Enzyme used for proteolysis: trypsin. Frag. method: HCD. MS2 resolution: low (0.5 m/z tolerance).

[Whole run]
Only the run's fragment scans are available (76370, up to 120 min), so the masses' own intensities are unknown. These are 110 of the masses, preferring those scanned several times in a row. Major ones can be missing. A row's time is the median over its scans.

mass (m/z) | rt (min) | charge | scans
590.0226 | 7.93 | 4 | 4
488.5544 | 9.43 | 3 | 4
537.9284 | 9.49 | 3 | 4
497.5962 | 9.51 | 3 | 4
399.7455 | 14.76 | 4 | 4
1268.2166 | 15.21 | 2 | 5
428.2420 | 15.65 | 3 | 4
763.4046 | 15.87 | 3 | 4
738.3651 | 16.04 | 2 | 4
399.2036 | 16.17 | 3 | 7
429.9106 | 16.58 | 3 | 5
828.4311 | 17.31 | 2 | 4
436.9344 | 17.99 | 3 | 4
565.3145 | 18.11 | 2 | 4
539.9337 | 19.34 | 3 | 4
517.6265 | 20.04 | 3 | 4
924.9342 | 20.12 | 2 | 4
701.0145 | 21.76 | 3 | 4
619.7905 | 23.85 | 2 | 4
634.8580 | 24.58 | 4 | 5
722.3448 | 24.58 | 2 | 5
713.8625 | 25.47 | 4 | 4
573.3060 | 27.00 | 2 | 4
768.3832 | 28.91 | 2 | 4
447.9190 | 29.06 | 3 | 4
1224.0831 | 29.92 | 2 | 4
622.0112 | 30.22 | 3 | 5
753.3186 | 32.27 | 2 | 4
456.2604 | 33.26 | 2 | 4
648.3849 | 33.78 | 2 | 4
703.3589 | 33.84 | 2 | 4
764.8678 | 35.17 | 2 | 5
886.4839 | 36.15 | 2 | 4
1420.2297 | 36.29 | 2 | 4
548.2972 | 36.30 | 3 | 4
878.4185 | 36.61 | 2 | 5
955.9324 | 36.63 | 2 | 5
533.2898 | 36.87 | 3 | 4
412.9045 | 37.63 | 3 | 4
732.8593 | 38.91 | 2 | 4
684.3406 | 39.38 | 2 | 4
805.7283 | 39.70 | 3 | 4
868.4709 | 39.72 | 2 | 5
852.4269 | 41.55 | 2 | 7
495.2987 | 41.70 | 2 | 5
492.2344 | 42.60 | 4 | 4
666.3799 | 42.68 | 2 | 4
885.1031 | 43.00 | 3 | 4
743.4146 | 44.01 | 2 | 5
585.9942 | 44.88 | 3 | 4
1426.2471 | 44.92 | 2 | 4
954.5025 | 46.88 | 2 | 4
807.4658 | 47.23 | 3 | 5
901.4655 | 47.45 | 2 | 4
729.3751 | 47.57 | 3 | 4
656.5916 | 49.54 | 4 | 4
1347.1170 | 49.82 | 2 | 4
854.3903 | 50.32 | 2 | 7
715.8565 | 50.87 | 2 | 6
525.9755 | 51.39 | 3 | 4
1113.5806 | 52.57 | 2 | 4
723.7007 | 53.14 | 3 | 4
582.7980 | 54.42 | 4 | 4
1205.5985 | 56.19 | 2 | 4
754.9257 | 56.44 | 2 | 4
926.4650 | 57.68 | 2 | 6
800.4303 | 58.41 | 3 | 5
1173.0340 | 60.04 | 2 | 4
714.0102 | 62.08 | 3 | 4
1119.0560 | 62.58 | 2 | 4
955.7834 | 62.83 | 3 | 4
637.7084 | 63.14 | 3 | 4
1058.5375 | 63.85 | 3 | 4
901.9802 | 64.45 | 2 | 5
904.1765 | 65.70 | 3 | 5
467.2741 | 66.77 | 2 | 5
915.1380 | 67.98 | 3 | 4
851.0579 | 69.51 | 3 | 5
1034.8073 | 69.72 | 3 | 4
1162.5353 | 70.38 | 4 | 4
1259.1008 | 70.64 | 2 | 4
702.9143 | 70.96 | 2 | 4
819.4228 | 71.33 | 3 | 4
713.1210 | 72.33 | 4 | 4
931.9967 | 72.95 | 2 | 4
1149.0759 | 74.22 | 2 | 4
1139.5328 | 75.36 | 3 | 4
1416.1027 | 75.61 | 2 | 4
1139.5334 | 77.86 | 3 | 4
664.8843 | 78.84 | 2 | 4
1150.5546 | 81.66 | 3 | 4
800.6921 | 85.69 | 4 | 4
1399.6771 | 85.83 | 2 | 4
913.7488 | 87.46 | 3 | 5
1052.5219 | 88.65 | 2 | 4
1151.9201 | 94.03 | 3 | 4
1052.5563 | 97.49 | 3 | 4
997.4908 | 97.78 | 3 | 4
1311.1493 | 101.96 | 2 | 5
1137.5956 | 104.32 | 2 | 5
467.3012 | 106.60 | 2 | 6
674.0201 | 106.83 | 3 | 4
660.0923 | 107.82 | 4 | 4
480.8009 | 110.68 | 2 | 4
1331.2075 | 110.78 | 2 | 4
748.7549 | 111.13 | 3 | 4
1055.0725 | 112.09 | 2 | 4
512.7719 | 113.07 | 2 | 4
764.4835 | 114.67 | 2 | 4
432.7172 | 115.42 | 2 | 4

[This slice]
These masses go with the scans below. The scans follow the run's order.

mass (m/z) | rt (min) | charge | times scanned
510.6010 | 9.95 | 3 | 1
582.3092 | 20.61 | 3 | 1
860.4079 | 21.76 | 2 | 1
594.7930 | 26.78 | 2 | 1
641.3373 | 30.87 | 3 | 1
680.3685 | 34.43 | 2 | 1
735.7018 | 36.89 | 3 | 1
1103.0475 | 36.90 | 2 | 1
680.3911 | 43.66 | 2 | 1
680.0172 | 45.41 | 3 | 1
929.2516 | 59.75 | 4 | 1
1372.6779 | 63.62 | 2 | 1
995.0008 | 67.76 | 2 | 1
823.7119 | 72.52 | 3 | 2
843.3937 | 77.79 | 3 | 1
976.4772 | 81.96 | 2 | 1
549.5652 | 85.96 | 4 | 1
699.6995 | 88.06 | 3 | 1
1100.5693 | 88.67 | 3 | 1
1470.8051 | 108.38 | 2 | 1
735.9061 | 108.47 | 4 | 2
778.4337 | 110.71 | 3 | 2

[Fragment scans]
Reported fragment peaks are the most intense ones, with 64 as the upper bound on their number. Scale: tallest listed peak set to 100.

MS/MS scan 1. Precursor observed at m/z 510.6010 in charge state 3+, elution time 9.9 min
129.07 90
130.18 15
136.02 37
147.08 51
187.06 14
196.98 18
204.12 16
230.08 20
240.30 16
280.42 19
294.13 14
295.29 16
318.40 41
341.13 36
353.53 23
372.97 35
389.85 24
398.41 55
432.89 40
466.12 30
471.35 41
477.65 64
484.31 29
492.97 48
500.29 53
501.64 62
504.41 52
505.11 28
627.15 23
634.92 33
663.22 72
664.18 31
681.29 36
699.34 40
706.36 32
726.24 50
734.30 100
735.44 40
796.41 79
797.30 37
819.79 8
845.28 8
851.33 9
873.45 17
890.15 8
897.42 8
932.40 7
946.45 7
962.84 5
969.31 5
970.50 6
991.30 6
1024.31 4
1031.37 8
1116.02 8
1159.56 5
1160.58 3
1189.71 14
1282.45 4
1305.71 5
First choice: IRMVYAPTQEHGK, 99%
Fragment annotation: y1 147.08 | y2 204.12 | y3 341.13 | y6 699.34 | y7 796.41 | b4 500.29 | b6 734.30 | b8 932.40 | b10 1189.71 | y1-18 129.07 | y2-17 187.06 | y7-18^2 389.85 | imm Y 136.02 | b6+i 735.44 | y7+i 797.30

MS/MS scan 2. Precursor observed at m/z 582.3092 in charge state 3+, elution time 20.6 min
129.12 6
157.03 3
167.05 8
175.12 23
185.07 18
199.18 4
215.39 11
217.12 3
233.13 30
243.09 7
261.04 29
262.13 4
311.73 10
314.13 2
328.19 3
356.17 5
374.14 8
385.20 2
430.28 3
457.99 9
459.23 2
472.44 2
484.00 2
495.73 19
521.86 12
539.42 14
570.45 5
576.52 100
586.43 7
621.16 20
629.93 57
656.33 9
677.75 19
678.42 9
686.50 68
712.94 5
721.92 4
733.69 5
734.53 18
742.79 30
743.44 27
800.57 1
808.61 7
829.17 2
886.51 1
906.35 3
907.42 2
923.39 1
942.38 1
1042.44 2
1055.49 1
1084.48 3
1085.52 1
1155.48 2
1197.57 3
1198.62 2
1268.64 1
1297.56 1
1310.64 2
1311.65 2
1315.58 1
First choice: EMIISEVRNNEVRR, 99%
Fragment annotation: y1 175.12 | y3 430.28 | y8^2 521.86 | y9^2 586.43 | y10^2 629.93 | y11^2 686.50 | y11^3 457.99 | y12^2 742.79 | y12^3 495.73 | y13^2 808.61 | y13^3 539.42 | b2 261.04 | b3 374.14 | b11 1315.58 | y1-18 157.03 | y5-17 656.33 | b2-18 243.09 | b3-18 356.17 | a2 233.13 | y10-18^2 or y10-17^2 621.16 | y11-18^2 or y11-17^2 677.75 | prec-18^3 576.52

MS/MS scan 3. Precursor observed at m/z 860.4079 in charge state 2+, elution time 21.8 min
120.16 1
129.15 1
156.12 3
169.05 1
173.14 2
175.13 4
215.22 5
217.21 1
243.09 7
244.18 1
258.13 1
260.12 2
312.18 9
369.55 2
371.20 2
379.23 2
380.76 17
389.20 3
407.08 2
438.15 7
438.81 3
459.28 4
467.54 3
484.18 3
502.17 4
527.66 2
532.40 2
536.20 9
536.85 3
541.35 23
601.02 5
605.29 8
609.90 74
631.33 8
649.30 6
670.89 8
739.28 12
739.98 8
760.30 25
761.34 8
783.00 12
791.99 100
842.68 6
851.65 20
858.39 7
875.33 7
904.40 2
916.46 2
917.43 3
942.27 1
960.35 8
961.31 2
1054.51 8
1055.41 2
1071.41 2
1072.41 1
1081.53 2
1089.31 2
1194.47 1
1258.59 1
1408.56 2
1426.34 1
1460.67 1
First choice: IESGDFPVN(deam)EYRRH, 99%
Fragment annotation: y1 156.12 | y2 312.18 | y5 760.30 | y6 875.33 | y8^2 536.20 | y9^2 609.90 | y12^2 739.28 | b2 243.09 | b5 502.17 | b6 649.30 | b9 960.35 | b12 1408.56 | b13^2 783.00 | y6-17 858.39 | y8-17 1054.51 | b5-18 484.18 | a2 215.22 | prec-18^2 851.65 | y5+i 761.34 | b9+i 961.31 | y8-17+i 1055.41

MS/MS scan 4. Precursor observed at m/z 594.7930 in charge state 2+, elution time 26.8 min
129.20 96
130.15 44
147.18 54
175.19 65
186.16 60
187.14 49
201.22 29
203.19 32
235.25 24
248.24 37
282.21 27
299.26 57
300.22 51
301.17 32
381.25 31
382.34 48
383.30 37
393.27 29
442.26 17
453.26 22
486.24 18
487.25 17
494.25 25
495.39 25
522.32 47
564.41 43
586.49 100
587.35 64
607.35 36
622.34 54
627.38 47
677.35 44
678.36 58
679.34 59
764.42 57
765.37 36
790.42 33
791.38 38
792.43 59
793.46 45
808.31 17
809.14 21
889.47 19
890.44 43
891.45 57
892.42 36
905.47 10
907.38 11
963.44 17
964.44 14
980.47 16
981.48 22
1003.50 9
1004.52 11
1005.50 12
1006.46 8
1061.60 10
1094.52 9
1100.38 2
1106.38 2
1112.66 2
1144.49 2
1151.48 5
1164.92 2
First choice: not identified

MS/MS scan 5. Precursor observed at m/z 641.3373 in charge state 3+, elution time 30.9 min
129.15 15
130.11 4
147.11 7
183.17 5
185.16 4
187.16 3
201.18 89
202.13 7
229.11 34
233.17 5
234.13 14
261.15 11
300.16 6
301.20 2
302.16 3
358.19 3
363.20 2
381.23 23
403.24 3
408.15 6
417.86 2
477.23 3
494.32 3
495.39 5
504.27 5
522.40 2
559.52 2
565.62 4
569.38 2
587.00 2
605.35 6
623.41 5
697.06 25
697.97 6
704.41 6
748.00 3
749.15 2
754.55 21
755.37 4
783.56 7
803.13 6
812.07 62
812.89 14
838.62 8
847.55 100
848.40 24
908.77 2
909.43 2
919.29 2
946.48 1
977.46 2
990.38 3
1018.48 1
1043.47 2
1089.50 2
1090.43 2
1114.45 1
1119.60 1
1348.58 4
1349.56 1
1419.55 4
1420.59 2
First choice: DLAN(deam)DGYRAIQVTTGAKK, 80%; alternatively DLANDGYRAIQ(deam)VTTGAKK, 10%
Fragment annotation, assuming the first: y1 147.11 | y4 403.24 | y5 504.27 | y6 605.35 | y7 704.41 | y11^2 587.00 | y13^2 697.06 | y14^2 754.55 | y15^2 812.07 | y16^2 847.55 | b2 229.11 | b3 300.16 | b9 977.46 | b10 1090.43 | y16-18^2 838.62 | a2 201.18 | y1-18 or y2-18^2 129.15

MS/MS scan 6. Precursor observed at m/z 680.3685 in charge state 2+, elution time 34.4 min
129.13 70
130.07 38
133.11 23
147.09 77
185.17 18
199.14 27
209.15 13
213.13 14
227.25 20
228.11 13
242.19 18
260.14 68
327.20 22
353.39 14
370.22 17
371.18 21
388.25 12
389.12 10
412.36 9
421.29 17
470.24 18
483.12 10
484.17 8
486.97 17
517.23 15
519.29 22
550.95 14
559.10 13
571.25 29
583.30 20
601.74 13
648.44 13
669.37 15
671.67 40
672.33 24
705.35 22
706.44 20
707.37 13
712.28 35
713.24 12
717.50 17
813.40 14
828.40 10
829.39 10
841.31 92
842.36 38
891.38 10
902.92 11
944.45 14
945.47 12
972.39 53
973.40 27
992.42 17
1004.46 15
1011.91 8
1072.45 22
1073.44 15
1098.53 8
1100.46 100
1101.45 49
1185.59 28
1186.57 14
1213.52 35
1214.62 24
First choice: RALEIEEMQLK, 99%
Fragment annotation: y1 147.09 | y2 260.14 | y3 388.25 | y4 519.29 | b2 228.11 | b4 470.24 | b5 583.30 | b6 712.28 | b7 841.31 | b7^2 421.29 | b8 972.39 | b9 1100.46 | b10 1213.52 | y2-18 242.19 | y3-18 370.22 | y3-17 371.18 | a1 129.13 | a7 813.40 | a8 944.45 | a9 1072.45 | y10-18 or a10 1185.59 | prec-18^2 671.67 | b6+i 713.24 | b7+i 842.36 | b8+i 973.40 | b9+i 1101.45 | b10+i 1214.62

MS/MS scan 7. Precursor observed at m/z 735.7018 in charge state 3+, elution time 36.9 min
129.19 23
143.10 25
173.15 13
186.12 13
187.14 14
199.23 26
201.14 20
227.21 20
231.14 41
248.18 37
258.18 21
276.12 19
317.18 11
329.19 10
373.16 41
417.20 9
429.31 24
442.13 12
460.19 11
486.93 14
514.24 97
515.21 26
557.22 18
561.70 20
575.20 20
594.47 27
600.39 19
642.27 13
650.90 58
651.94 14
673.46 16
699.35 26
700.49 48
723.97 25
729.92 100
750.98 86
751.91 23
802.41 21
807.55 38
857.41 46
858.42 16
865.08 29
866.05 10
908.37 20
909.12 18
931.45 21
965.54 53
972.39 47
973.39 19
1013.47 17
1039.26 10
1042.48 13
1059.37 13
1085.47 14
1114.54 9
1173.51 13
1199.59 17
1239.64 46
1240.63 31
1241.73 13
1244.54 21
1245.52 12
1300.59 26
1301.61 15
First choice: QFNSDITVTNLDGTGKPANGR, 99%
Fragment annotation: y4 417.20 | y5 514.24 | y6 642.27 | y7 699.35 | y9 857.41 | y9^2 429.31 | y10 972.39 | y10^2 486.93 | y11 1085.47 | y12 1199.59 | y12^2 600.39 | y13 1300.59 | y13^2 650.90 | y14^2 700.49 | y15^2 750.98 | y16^2 807.55 | y17^2 865.08 | y18^2 908.37 | y19^2 965.54 | y20^2 1039.26 | b2 276.12 | b4-17 460.19 | b5-17 575.20 | a2 248.18 | prec-18^3 729.92 | y5+i 515.21 | y9+i 858.42 | y10+i 973.39 | y13+i 1301.61

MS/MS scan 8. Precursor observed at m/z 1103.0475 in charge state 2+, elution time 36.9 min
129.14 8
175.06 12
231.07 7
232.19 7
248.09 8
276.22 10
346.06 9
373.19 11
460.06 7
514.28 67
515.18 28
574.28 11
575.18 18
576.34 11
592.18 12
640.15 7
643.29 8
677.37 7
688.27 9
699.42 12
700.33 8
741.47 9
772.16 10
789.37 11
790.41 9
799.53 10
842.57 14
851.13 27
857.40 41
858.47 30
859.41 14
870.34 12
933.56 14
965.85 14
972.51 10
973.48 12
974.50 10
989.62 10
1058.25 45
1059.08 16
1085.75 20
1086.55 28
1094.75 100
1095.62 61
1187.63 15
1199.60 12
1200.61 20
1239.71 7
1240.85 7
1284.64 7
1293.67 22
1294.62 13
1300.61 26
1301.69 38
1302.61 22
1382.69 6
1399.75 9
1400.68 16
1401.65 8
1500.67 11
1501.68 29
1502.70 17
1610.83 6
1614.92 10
Same neutral mass as scan 7, in a different charge state and at about the same time. Recurring here: that scan's y5, y7, y9, y10, y11, y12, y13 and y19^2.
First choice: QFNSDITVTNLDGTGKPANGR, 99%
Fragment annotation: y1 175.06 | y3 346.06 | y5 514.28 | y7 699.42 | y9 857.40 | y10 972.51 | y11 1085.75 | y12 1199.60 | y13 1300.61 | y14 1399.75 | y15 1500.67 | y19^2 965.85 | b2 276.22 | b5 592.18 | y14-17 1382.69 | b3-17 373.19 | b4-17 460.06 | b5-18 574.28 | b5-17 575.18 | b6-17 688.27 | b7-17 789.37 | b9-17 989.62 | a2 248.09 | a6 677.37 | y5+i 515.18

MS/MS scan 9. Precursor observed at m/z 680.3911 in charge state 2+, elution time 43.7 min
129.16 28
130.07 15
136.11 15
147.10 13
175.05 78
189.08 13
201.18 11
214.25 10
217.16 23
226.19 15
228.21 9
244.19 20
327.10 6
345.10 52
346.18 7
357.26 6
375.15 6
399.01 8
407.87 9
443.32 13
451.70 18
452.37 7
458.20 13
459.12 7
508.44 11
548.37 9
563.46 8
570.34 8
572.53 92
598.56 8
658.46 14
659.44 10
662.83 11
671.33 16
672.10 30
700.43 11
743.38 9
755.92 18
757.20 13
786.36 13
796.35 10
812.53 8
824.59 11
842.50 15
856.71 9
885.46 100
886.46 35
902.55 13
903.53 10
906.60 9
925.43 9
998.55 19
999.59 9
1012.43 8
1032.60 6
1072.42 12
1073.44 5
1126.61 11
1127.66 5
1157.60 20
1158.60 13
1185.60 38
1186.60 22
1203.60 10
First choice: SEQLPTRLFIR, 99%
Fragment annotation: y1 175.05 | y4 548.37 | y7 902.55 | y7^2 451.70 | y8^2 508.44 | y9^2 572.53 | b2 217.16 | b3 345.10 | b4 458.20 | b7 812.53 | b8 925.43 | b9 1072.42 | b10 1185.60 | y7-17 885.46 | y8-17 998.55 | y9-17 1126.61 | y9-18^2 563.46 | b3-18 327.10 | a2 189.08 | a10 1157.60 | prec-18^2 671.33 | y7-17+i 886.46 | y8-17+i 999.59 | b9+i 1073.44 | y9-17+i 1127.66 | b10+i 1186.60

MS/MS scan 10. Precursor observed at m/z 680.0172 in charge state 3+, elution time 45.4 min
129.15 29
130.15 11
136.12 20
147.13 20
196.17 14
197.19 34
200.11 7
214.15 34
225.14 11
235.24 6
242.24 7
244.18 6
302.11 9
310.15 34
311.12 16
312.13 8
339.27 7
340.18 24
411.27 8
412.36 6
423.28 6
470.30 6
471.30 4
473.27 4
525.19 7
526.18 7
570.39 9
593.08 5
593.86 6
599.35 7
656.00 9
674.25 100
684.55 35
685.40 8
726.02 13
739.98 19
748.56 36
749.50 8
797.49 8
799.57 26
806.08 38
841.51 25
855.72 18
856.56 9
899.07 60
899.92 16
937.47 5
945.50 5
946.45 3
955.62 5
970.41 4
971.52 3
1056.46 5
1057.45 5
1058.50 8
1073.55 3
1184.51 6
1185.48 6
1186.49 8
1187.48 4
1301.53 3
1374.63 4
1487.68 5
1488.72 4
First choice: QIDAN(deam)QGGNQRITAFIYK, 90%; alternatively QIDANQGGNQ(deam)RITAFIYK, 5%
Fragment annotation, assuming the first: y1 147.13 | y2 310.15 | y3 423.28 | y11^2 656.00 | y12^2 684.55 | y13^2 748.56 | y14^2 806.08 | y15^2 841.51 | y16^2 899.07 | y17^2 955.62 | b2 242.24 | y1-18 129.15 | b2-17 225.14 | b3-18 339.27 | b3-17 340.18 | b4-17 411.27 | b5-18 525.19 | b5-17 526.18 | b14-18^2 726.02 | b15-18^2 799.57 | b17-18^2 937.47 | a2 214.15 | y4 or y9^2 570.39 | prec-18^3 674.25 | imm Y 136.12

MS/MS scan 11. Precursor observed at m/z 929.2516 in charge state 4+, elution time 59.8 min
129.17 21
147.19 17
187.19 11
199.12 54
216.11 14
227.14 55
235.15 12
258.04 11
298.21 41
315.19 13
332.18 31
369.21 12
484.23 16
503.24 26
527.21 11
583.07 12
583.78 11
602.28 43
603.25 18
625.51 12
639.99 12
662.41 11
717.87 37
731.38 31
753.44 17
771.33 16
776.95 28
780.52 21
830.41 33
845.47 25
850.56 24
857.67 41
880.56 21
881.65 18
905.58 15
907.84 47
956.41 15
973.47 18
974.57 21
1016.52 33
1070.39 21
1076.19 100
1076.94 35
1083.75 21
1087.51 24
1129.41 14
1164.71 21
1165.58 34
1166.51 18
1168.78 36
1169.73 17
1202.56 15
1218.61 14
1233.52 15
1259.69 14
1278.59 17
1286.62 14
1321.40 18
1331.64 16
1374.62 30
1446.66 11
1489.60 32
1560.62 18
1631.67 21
First choice: TNVPHIFAIGDIVGQPMLAHKGVHEGHVAAEVIAGK as its M+1 isotope, 90%
Fragment annotation: y1 147.19 | y9 857.67 | y18^2 905.58 | y21^2 1076.19 | y23^2 1168.78 | y24^2 1218.61 | y27^3 907.84 | b2 216.11 | b3 315.19 | b6 662.41 | b6^2 332.18 | b8 880.56 | b11 1165.58 | b11^2 583.78 | b12 1278.59 | b12^2 639.99 | b16^2 830.41 | b24^3 845.47 | b25^2 1331.64 | y1-18 129.17 | y2-17 187.19 | b2-17 199.12 | b3-17 298.21 | b14^2 or y21^3 717.87 | b11+i 1166.51

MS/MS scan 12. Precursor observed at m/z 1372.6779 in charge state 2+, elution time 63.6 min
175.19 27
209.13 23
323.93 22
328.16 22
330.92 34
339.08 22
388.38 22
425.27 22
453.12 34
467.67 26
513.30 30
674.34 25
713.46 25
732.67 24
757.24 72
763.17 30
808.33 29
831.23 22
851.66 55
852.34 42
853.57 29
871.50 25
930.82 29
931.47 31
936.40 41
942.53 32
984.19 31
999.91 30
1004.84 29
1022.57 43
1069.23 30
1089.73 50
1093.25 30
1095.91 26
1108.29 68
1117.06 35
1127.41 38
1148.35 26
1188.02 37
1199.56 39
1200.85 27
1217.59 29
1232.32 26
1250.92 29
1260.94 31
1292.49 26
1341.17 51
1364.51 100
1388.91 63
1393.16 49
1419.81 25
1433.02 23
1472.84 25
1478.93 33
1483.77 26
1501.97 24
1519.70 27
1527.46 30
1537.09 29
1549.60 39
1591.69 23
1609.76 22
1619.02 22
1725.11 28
First choice: GHQDVEAAQAEYVEKFANPFPAAVR, 99%
Fragment annotation: y1 175.19 | y5 513.30 | y7 757.24 | y8 871.50 | y9 942.53 | y10 1089.73 | y11 1217.59 | y12^2 674.34 | y18^2 1004.84 | b8 808.33 | b9 936.40 | b14 1527.46 | y3-17 328.16 | y11-18 1199.56 | b22^2 or y11-17 1200.85 | prec-17^2 1364.51

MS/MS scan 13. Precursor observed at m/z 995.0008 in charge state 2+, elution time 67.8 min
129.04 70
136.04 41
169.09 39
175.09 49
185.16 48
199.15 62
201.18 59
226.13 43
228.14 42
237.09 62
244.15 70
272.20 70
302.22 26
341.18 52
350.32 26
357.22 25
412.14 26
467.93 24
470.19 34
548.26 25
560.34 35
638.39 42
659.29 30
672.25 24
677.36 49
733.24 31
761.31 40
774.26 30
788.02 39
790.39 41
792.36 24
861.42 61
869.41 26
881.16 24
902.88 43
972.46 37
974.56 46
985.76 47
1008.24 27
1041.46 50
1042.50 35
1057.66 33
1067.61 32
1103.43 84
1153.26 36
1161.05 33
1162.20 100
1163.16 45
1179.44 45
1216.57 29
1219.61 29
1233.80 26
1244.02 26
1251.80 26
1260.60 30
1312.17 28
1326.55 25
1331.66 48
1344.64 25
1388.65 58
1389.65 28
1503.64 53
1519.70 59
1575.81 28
First choice: ALTEAN(deam)GDIELAIENMRK, 90%
Fragment annotation: y4 548.26 | y5 677.36 | y6 790.39 | y7 861.42 | y8 974.56 | y9 1103.43 | y10 1216.57 | y11 1331.66 | y12 1388.65 | y13 1503.64 | y14^2 788.02 | y16^2 902.88 | b2 185.16 | y1-18 129.04 | b9-17 869.41 | prec-18^2 985.76 | y12+i 1389.65

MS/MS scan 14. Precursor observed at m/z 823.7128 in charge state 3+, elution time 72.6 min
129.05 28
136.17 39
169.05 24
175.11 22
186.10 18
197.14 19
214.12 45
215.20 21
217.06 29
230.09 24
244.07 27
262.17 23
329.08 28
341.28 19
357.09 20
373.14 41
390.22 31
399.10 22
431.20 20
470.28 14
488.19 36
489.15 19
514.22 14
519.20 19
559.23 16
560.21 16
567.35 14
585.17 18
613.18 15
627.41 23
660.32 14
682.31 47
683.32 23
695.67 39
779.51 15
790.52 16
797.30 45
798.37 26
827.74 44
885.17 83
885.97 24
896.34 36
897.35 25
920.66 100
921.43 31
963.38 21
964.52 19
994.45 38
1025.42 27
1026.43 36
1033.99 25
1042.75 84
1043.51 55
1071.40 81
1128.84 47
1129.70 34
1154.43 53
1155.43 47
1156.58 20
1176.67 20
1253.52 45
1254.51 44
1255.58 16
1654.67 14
First choice: VNDGPFADFN(-nh3)GVVEEVDYEKSR, 70%
Fragment annotation: y1 175.11 | y2 262.17 | y3 390.22 | y4 519.20 | y5 682.31 | y6 797.30 | y6^2 399.10 | y7 896.34 | y8 1025.42 | y9 1154.43 | y10 1253.52 | y10^2 627.41 | y15^2 885.17 | y16^2 920.66 | y17^2 994.45 | y18^2 1042.75 | y18^3 695.67 | y19^2 1071.40 | y20^2 1128.84 | b2 214.12 | b3 329.08 | b9 963.38 | b11^2 559.23 | y2-18 244.07 | y21-18^2 1176.67 | b6-17 613.18 | b16-18 1654.67 | a2 186.10 | y14^2 or b16-18^2 827.74 | imm Y 136.17 | y5+i 683.32 | y6+i 798.37 | y7+i 897.35 | y9+i 1155.43 | y10+i 1254.51

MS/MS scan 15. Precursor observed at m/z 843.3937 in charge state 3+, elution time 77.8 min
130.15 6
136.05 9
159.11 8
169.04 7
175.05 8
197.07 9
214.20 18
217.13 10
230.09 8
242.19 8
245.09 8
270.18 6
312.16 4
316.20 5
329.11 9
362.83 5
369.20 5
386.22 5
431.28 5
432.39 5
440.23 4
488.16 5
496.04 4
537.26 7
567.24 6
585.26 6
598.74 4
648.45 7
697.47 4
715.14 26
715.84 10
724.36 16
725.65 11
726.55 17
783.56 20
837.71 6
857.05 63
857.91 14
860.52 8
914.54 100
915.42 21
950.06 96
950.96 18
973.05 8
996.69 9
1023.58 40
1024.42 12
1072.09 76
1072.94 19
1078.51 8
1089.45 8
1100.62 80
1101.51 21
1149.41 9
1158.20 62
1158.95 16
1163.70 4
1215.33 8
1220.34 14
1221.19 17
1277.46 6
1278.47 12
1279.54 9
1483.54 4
First choice: none found

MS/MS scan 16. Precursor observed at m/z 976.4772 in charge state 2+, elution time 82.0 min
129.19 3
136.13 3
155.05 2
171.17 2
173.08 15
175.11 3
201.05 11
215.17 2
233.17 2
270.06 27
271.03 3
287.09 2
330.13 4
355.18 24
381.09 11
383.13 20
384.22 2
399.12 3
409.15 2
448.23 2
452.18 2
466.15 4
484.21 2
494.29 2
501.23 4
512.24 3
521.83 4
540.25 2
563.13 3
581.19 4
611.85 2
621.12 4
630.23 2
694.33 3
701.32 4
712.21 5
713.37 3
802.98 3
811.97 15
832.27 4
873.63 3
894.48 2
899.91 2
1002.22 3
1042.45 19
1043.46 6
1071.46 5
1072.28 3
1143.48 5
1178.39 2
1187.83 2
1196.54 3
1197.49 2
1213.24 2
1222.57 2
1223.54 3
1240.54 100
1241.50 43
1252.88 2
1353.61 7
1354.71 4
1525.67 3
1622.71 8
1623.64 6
First choice: SIEPGDIPTPLMAEYYR, 99%
Fragment annotation: y1 175.11 | y3 501.23 | y4 630.23 | y5 701.32 | y6 832.27 | y8 1042.45 | y8^2 521.83 | y9 1143.48 | y10 1240.54 | y11 1353.61 | y13 1525.67 | y14 1622.71 | y14^2 811.97 | b2 201.05 | b3 330.13 | b7 712.21 | y10-18 1222.57 | b4-18 409.15 | b5-18 466.15 | b6-18 581.19 | b7-18 694.33 | a2 173.08 | a4 399.12 | imm Y 136.13 | b7+i 713.37 | y8+i 1043.46 | y10+i 1241.50 | y11+i 1354.71 | y14+i 1623.64

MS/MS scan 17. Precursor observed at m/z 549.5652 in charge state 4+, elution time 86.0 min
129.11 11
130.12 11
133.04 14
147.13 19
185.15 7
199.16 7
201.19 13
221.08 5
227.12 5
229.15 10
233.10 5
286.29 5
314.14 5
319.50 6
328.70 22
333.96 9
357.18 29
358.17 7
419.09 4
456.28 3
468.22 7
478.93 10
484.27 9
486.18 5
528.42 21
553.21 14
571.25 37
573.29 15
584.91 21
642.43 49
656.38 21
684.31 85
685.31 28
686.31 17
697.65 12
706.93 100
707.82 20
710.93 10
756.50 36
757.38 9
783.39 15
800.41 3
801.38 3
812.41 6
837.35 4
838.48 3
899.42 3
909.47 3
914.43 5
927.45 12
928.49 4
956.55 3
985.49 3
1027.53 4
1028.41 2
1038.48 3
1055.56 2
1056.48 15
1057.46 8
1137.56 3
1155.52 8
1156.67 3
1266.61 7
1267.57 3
First choice: AAIIIMAVEKQTLM(ox)QHILR, 90%
Fragment annotation: y3^2 201.19 | y5^2 333.96 | y8 1027.53 | y9 1155.52 | y10^2 642.43 | y11^2 706.93 | y12^2 756.50 | y13^3 528.42 | b7 684.31 | b8 783.39 | b11^2 584.91 | y7-17 909.47 | a7 656.38 | b7+i 685.31 | y8+i 1028.41 | y9+i 1156.67

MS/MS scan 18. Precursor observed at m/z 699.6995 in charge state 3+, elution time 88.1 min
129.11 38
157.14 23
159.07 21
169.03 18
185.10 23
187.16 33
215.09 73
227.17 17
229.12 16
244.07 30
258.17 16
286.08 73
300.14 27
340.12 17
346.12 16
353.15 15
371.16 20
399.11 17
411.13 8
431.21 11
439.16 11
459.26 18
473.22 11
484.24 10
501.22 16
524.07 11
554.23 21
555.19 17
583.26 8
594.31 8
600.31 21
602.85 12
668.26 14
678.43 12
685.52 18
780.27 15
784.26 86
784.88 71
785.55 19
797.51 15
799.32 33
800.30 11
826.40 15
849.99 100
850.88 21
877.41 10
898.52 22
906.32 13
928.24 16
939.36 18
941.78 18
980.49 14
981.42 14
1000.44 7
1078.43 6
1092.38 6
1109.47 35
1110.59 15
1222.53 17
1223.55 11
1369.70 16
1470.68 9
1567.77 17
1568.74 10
First choice: VDAIMPTFIETVRYWQK, 99%
Fragment annotation: y5 780.27 | y7 980.49 | y8 1109.47 | y9 1222.53 | y10 1369.70 | y10^2 685.52 | y11 1470.68 | y12 1567.77 | y12^2 784.26 | y13^2 849.99 | y14^2 906.32 | y15^2 941.78 | b2 215.09 | b3 286.08 | b4 399.11 | y1-18 129.11 | y8-17 1092.38 | y9-18^2 602.85 | a2 187.16 | a3 or y2-17 258.17 | imm W 159.07 | y8+i 1110.59 | y9+i 1223.55 | y12+i 1568.74

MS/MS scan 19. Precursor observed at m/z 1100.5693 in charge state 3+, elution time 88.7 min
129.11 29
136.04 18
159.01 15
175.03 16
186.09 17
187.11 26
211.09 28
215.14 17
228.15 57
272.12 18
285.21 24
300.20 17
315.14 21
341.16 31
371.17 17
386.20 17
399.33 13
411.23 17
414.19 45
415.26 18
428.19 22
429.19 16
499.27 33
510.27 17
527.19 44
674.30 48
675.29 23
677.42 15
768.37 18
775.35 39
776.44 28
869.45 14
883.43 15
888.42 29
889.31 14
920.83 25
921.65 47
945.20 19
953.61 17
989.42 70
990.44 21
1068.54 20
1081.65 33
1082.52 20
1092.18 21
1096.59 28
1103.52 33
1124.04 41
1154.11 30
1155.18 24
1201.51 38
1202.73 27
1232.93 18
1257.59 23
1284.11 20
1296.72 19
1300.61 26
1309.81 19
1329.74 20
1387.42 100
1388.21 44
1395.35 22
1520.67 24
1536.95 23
First choice: VQGEIPENADLKTLVGN(deam)GYVVITITPSEGER, 40%
Fragment annotation: y1 175.03 | y6 674.30 | y7 775.35 | y8 888.42 | y9 989.42 | y11 1201.51 | y12 1300.61 | y14 1520.67 | y21^2 1124.04 | y26^2 1387.42 | y29^2 1536.95 | b2 228.15 | b3 285.21 | b4 414.19 | b5 527.19 | y25-18^2 1329.74 | b2-17 211.09 | b5-17 510.27 | a4 386.20 | a5 499.27 | imm Y 136.04 | y6+i 675.29 | y8+i 889.31 | y9+i 990.44

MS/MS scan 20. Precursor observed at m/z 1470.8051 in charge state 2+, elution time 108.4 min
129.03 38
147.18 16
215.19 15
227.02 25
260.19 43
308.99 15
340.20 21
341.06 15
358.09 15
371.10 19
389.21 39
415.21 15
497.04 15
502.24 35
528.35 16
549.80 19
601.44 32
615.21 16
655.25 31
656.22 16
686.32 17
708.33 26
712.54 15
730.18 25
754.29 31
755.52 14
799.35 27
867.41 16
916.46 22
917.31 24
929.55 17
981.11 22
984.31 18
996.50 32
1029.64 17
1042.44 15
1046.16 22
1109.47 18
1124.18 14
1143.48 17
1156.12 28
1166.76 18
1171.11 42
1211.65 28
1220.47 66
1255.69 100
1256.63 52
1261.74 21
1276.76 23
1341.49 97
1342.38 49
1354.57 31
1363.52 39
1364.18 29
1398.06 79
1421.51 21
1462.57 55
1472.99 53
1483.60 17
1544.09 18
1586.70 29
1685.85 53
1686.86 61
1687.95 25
First choice: SKPEMLIELFRIEVPEIGEEVIEIK, 99%
Fragment annotation: y1 147.18 | y2 260.19 | y3 389.21 | y4 502.24 | y5 601.44 | y8 916.46 | y9 1029.64 | y11 1255.69 | y12 1354.57 | y13 1483.60 | y23^2 1363.52 | b6 686.32 | b7 799.35 | b13 1586.70 | b14 1685.85 | b20^2 1171.11 | b22^2 1276.76 | y1-18 129.03 | y3-18 371.10 | prec-17^2 1462.57 | y11+i 1256.63 | b14+i 1686.86

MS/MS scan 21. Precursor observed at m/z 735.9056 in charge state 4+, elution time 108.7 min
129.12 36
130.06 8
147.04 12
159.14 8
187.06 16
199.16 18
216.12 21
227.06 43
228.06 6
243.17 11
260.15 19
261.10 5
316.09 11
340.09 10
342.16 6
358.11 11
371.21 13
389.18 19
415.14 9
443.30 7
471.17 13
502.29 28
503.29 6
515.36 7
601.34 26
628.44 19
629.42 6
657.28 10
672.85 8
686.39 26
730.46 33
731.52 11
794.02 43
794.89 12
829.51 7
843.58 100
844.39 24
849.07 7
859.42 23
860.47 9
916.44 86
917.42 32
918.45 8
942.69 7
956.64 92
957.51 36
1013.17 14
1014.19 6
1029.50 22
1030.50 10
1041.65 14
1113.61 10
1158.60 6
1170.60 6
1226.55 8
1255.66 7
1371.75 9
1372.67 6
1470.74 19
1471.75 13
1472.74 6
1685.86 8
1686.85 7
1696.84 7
Same neutral mass as scan 20, in a different charge state and at about the same time. Recurring here: that scan's y1, y2, y3, y4, y5, y8, y9 and y11.
First choice: SKPEMLIELFRIEVPEIGEEVIEIK, 99%
Fragment annotation: y1 147.04 | y2 260.15 | y3 389.18 | y4 502.29 | y5 601.34 | y6 730.46 | y7 859.42 | y8 916.44 | y9 1029.50 | y9^2 515.36 | y10 1158.60 | y11 1255.66 | y11^2 628.44 | b2 216.12 | b6 686.39 | b11^2 672.85 | b13^2 794.02 | b14 1685.86 | b14^2 843.58 | b16^2 956.64 | b17^2 1013.17 | y1-18 129.12 | y2-17 243.17 | y3-18 371.21 | b2-17 199.16 | b18^2 or b9 1041.65 | y4+i 503.29 | y6+i 731.52 | y7+i 860.47 | y8+i 917.42 | y9+i 1030.50 | b14+i 1686.85

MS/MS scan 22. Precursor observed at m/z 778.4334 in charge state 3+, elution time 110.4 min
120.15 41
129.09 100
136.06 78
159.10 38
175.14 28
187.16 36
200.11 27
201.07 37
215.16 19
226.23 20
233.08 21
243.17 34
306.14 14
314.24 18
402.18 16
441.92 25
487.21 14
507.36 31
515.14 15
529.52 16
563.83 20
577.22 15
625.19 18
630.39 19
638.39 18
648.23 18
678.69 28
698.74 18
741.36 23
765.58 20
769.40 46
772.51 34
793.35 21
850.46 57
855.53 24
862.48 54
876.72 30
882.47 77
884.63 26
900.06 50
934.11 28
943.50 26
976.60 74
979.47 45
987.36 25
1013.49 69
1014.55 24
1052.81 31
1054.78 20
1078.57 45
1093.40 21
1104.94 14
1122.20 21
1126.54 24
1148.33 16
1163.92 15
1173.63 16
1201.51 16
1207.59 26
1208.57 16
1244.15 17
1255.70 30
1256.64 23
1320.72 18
First choice: TVVREAIIMLEVEGYVEVRK, 99%
Fragment annotation: y3 402.18 | y5 630.39 | y6 793.35 | y7 850.46 | y8 979.47 | y9 1078.57 | y10 1207.59 | y11 1320.72 | y17^3 678.69 | b2 201.07 | b7 769.40 | b8 882.47 | b8^2 441.92 | b9 1013.49 | b9^2 507.36 | b10 1126.54 | b10^2 563.83 | b11 1255.70 | y1-18 129.09 | b6-18 638.39 | prec-18^3 772.51 | imm Y 136.06 | b9+i 1014.55 | y10+i 1208.57 | b11+i 1256.64

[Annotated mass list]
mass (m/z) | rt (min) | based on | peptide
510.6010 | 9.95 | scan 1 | IRMVYAPTQEHGK
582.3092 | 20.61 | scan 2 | EMIISEVRNNEVRR
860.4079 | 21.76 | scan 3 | IESGDFPVN(deam)EYRRH
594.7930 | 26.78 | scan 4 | no label
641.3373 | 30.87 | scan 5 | DLAN(deam)DGYRAIQVTTGAKK (site uncertain)
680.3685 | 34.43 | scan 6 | RALEIEEMQLK
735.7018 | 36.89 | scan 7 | QFNSDITVTNLDGTGKPANGR
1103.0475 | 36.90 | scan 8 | QFNSDITVTNLDGTGKPANGR
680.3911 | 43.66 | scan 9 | SEQLPTRLFIR
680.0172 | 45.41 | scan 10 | QIDAN(deam)QGGNQRITAFIYK (site uncertain)
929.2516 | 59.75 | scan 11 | TNVPHIFAIGDIVGQPMLAHKGVHEGHVAAEVIAGK as its M+1 isotope
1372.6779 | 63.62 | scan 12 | GHQDVEAAQAEYVEKFANPFPAAVR
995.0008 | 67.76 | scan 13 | ALTEAN(deam)GDIELAIENMRK
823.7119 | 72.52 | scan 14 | VNDGPFADFN(-nh3)GVVEEVDYEKSR (uncertain)
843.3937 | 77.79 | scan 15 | no label
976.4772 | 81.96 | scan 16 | SIEPGDIPTPLMAEYYR
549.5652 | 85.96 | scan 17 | AAIIIMAVEKQTLM(ox)QHILR
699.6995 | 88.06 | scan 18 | VDAIMPTFIETVRYWQK
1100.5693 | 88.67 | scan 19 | VQGEIPENADLKTLVGN(deam)GYVVITITPSEGER (only a guess)
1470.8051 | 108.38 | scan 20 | SKPEMLIELFRIEVPEIGEEVIEIK
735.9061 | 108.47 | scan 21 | SKPEMLIELFRIEVPEIGEEVIEIK
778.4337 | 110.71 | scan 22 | TVVREAIIMLEVEGYVEVRK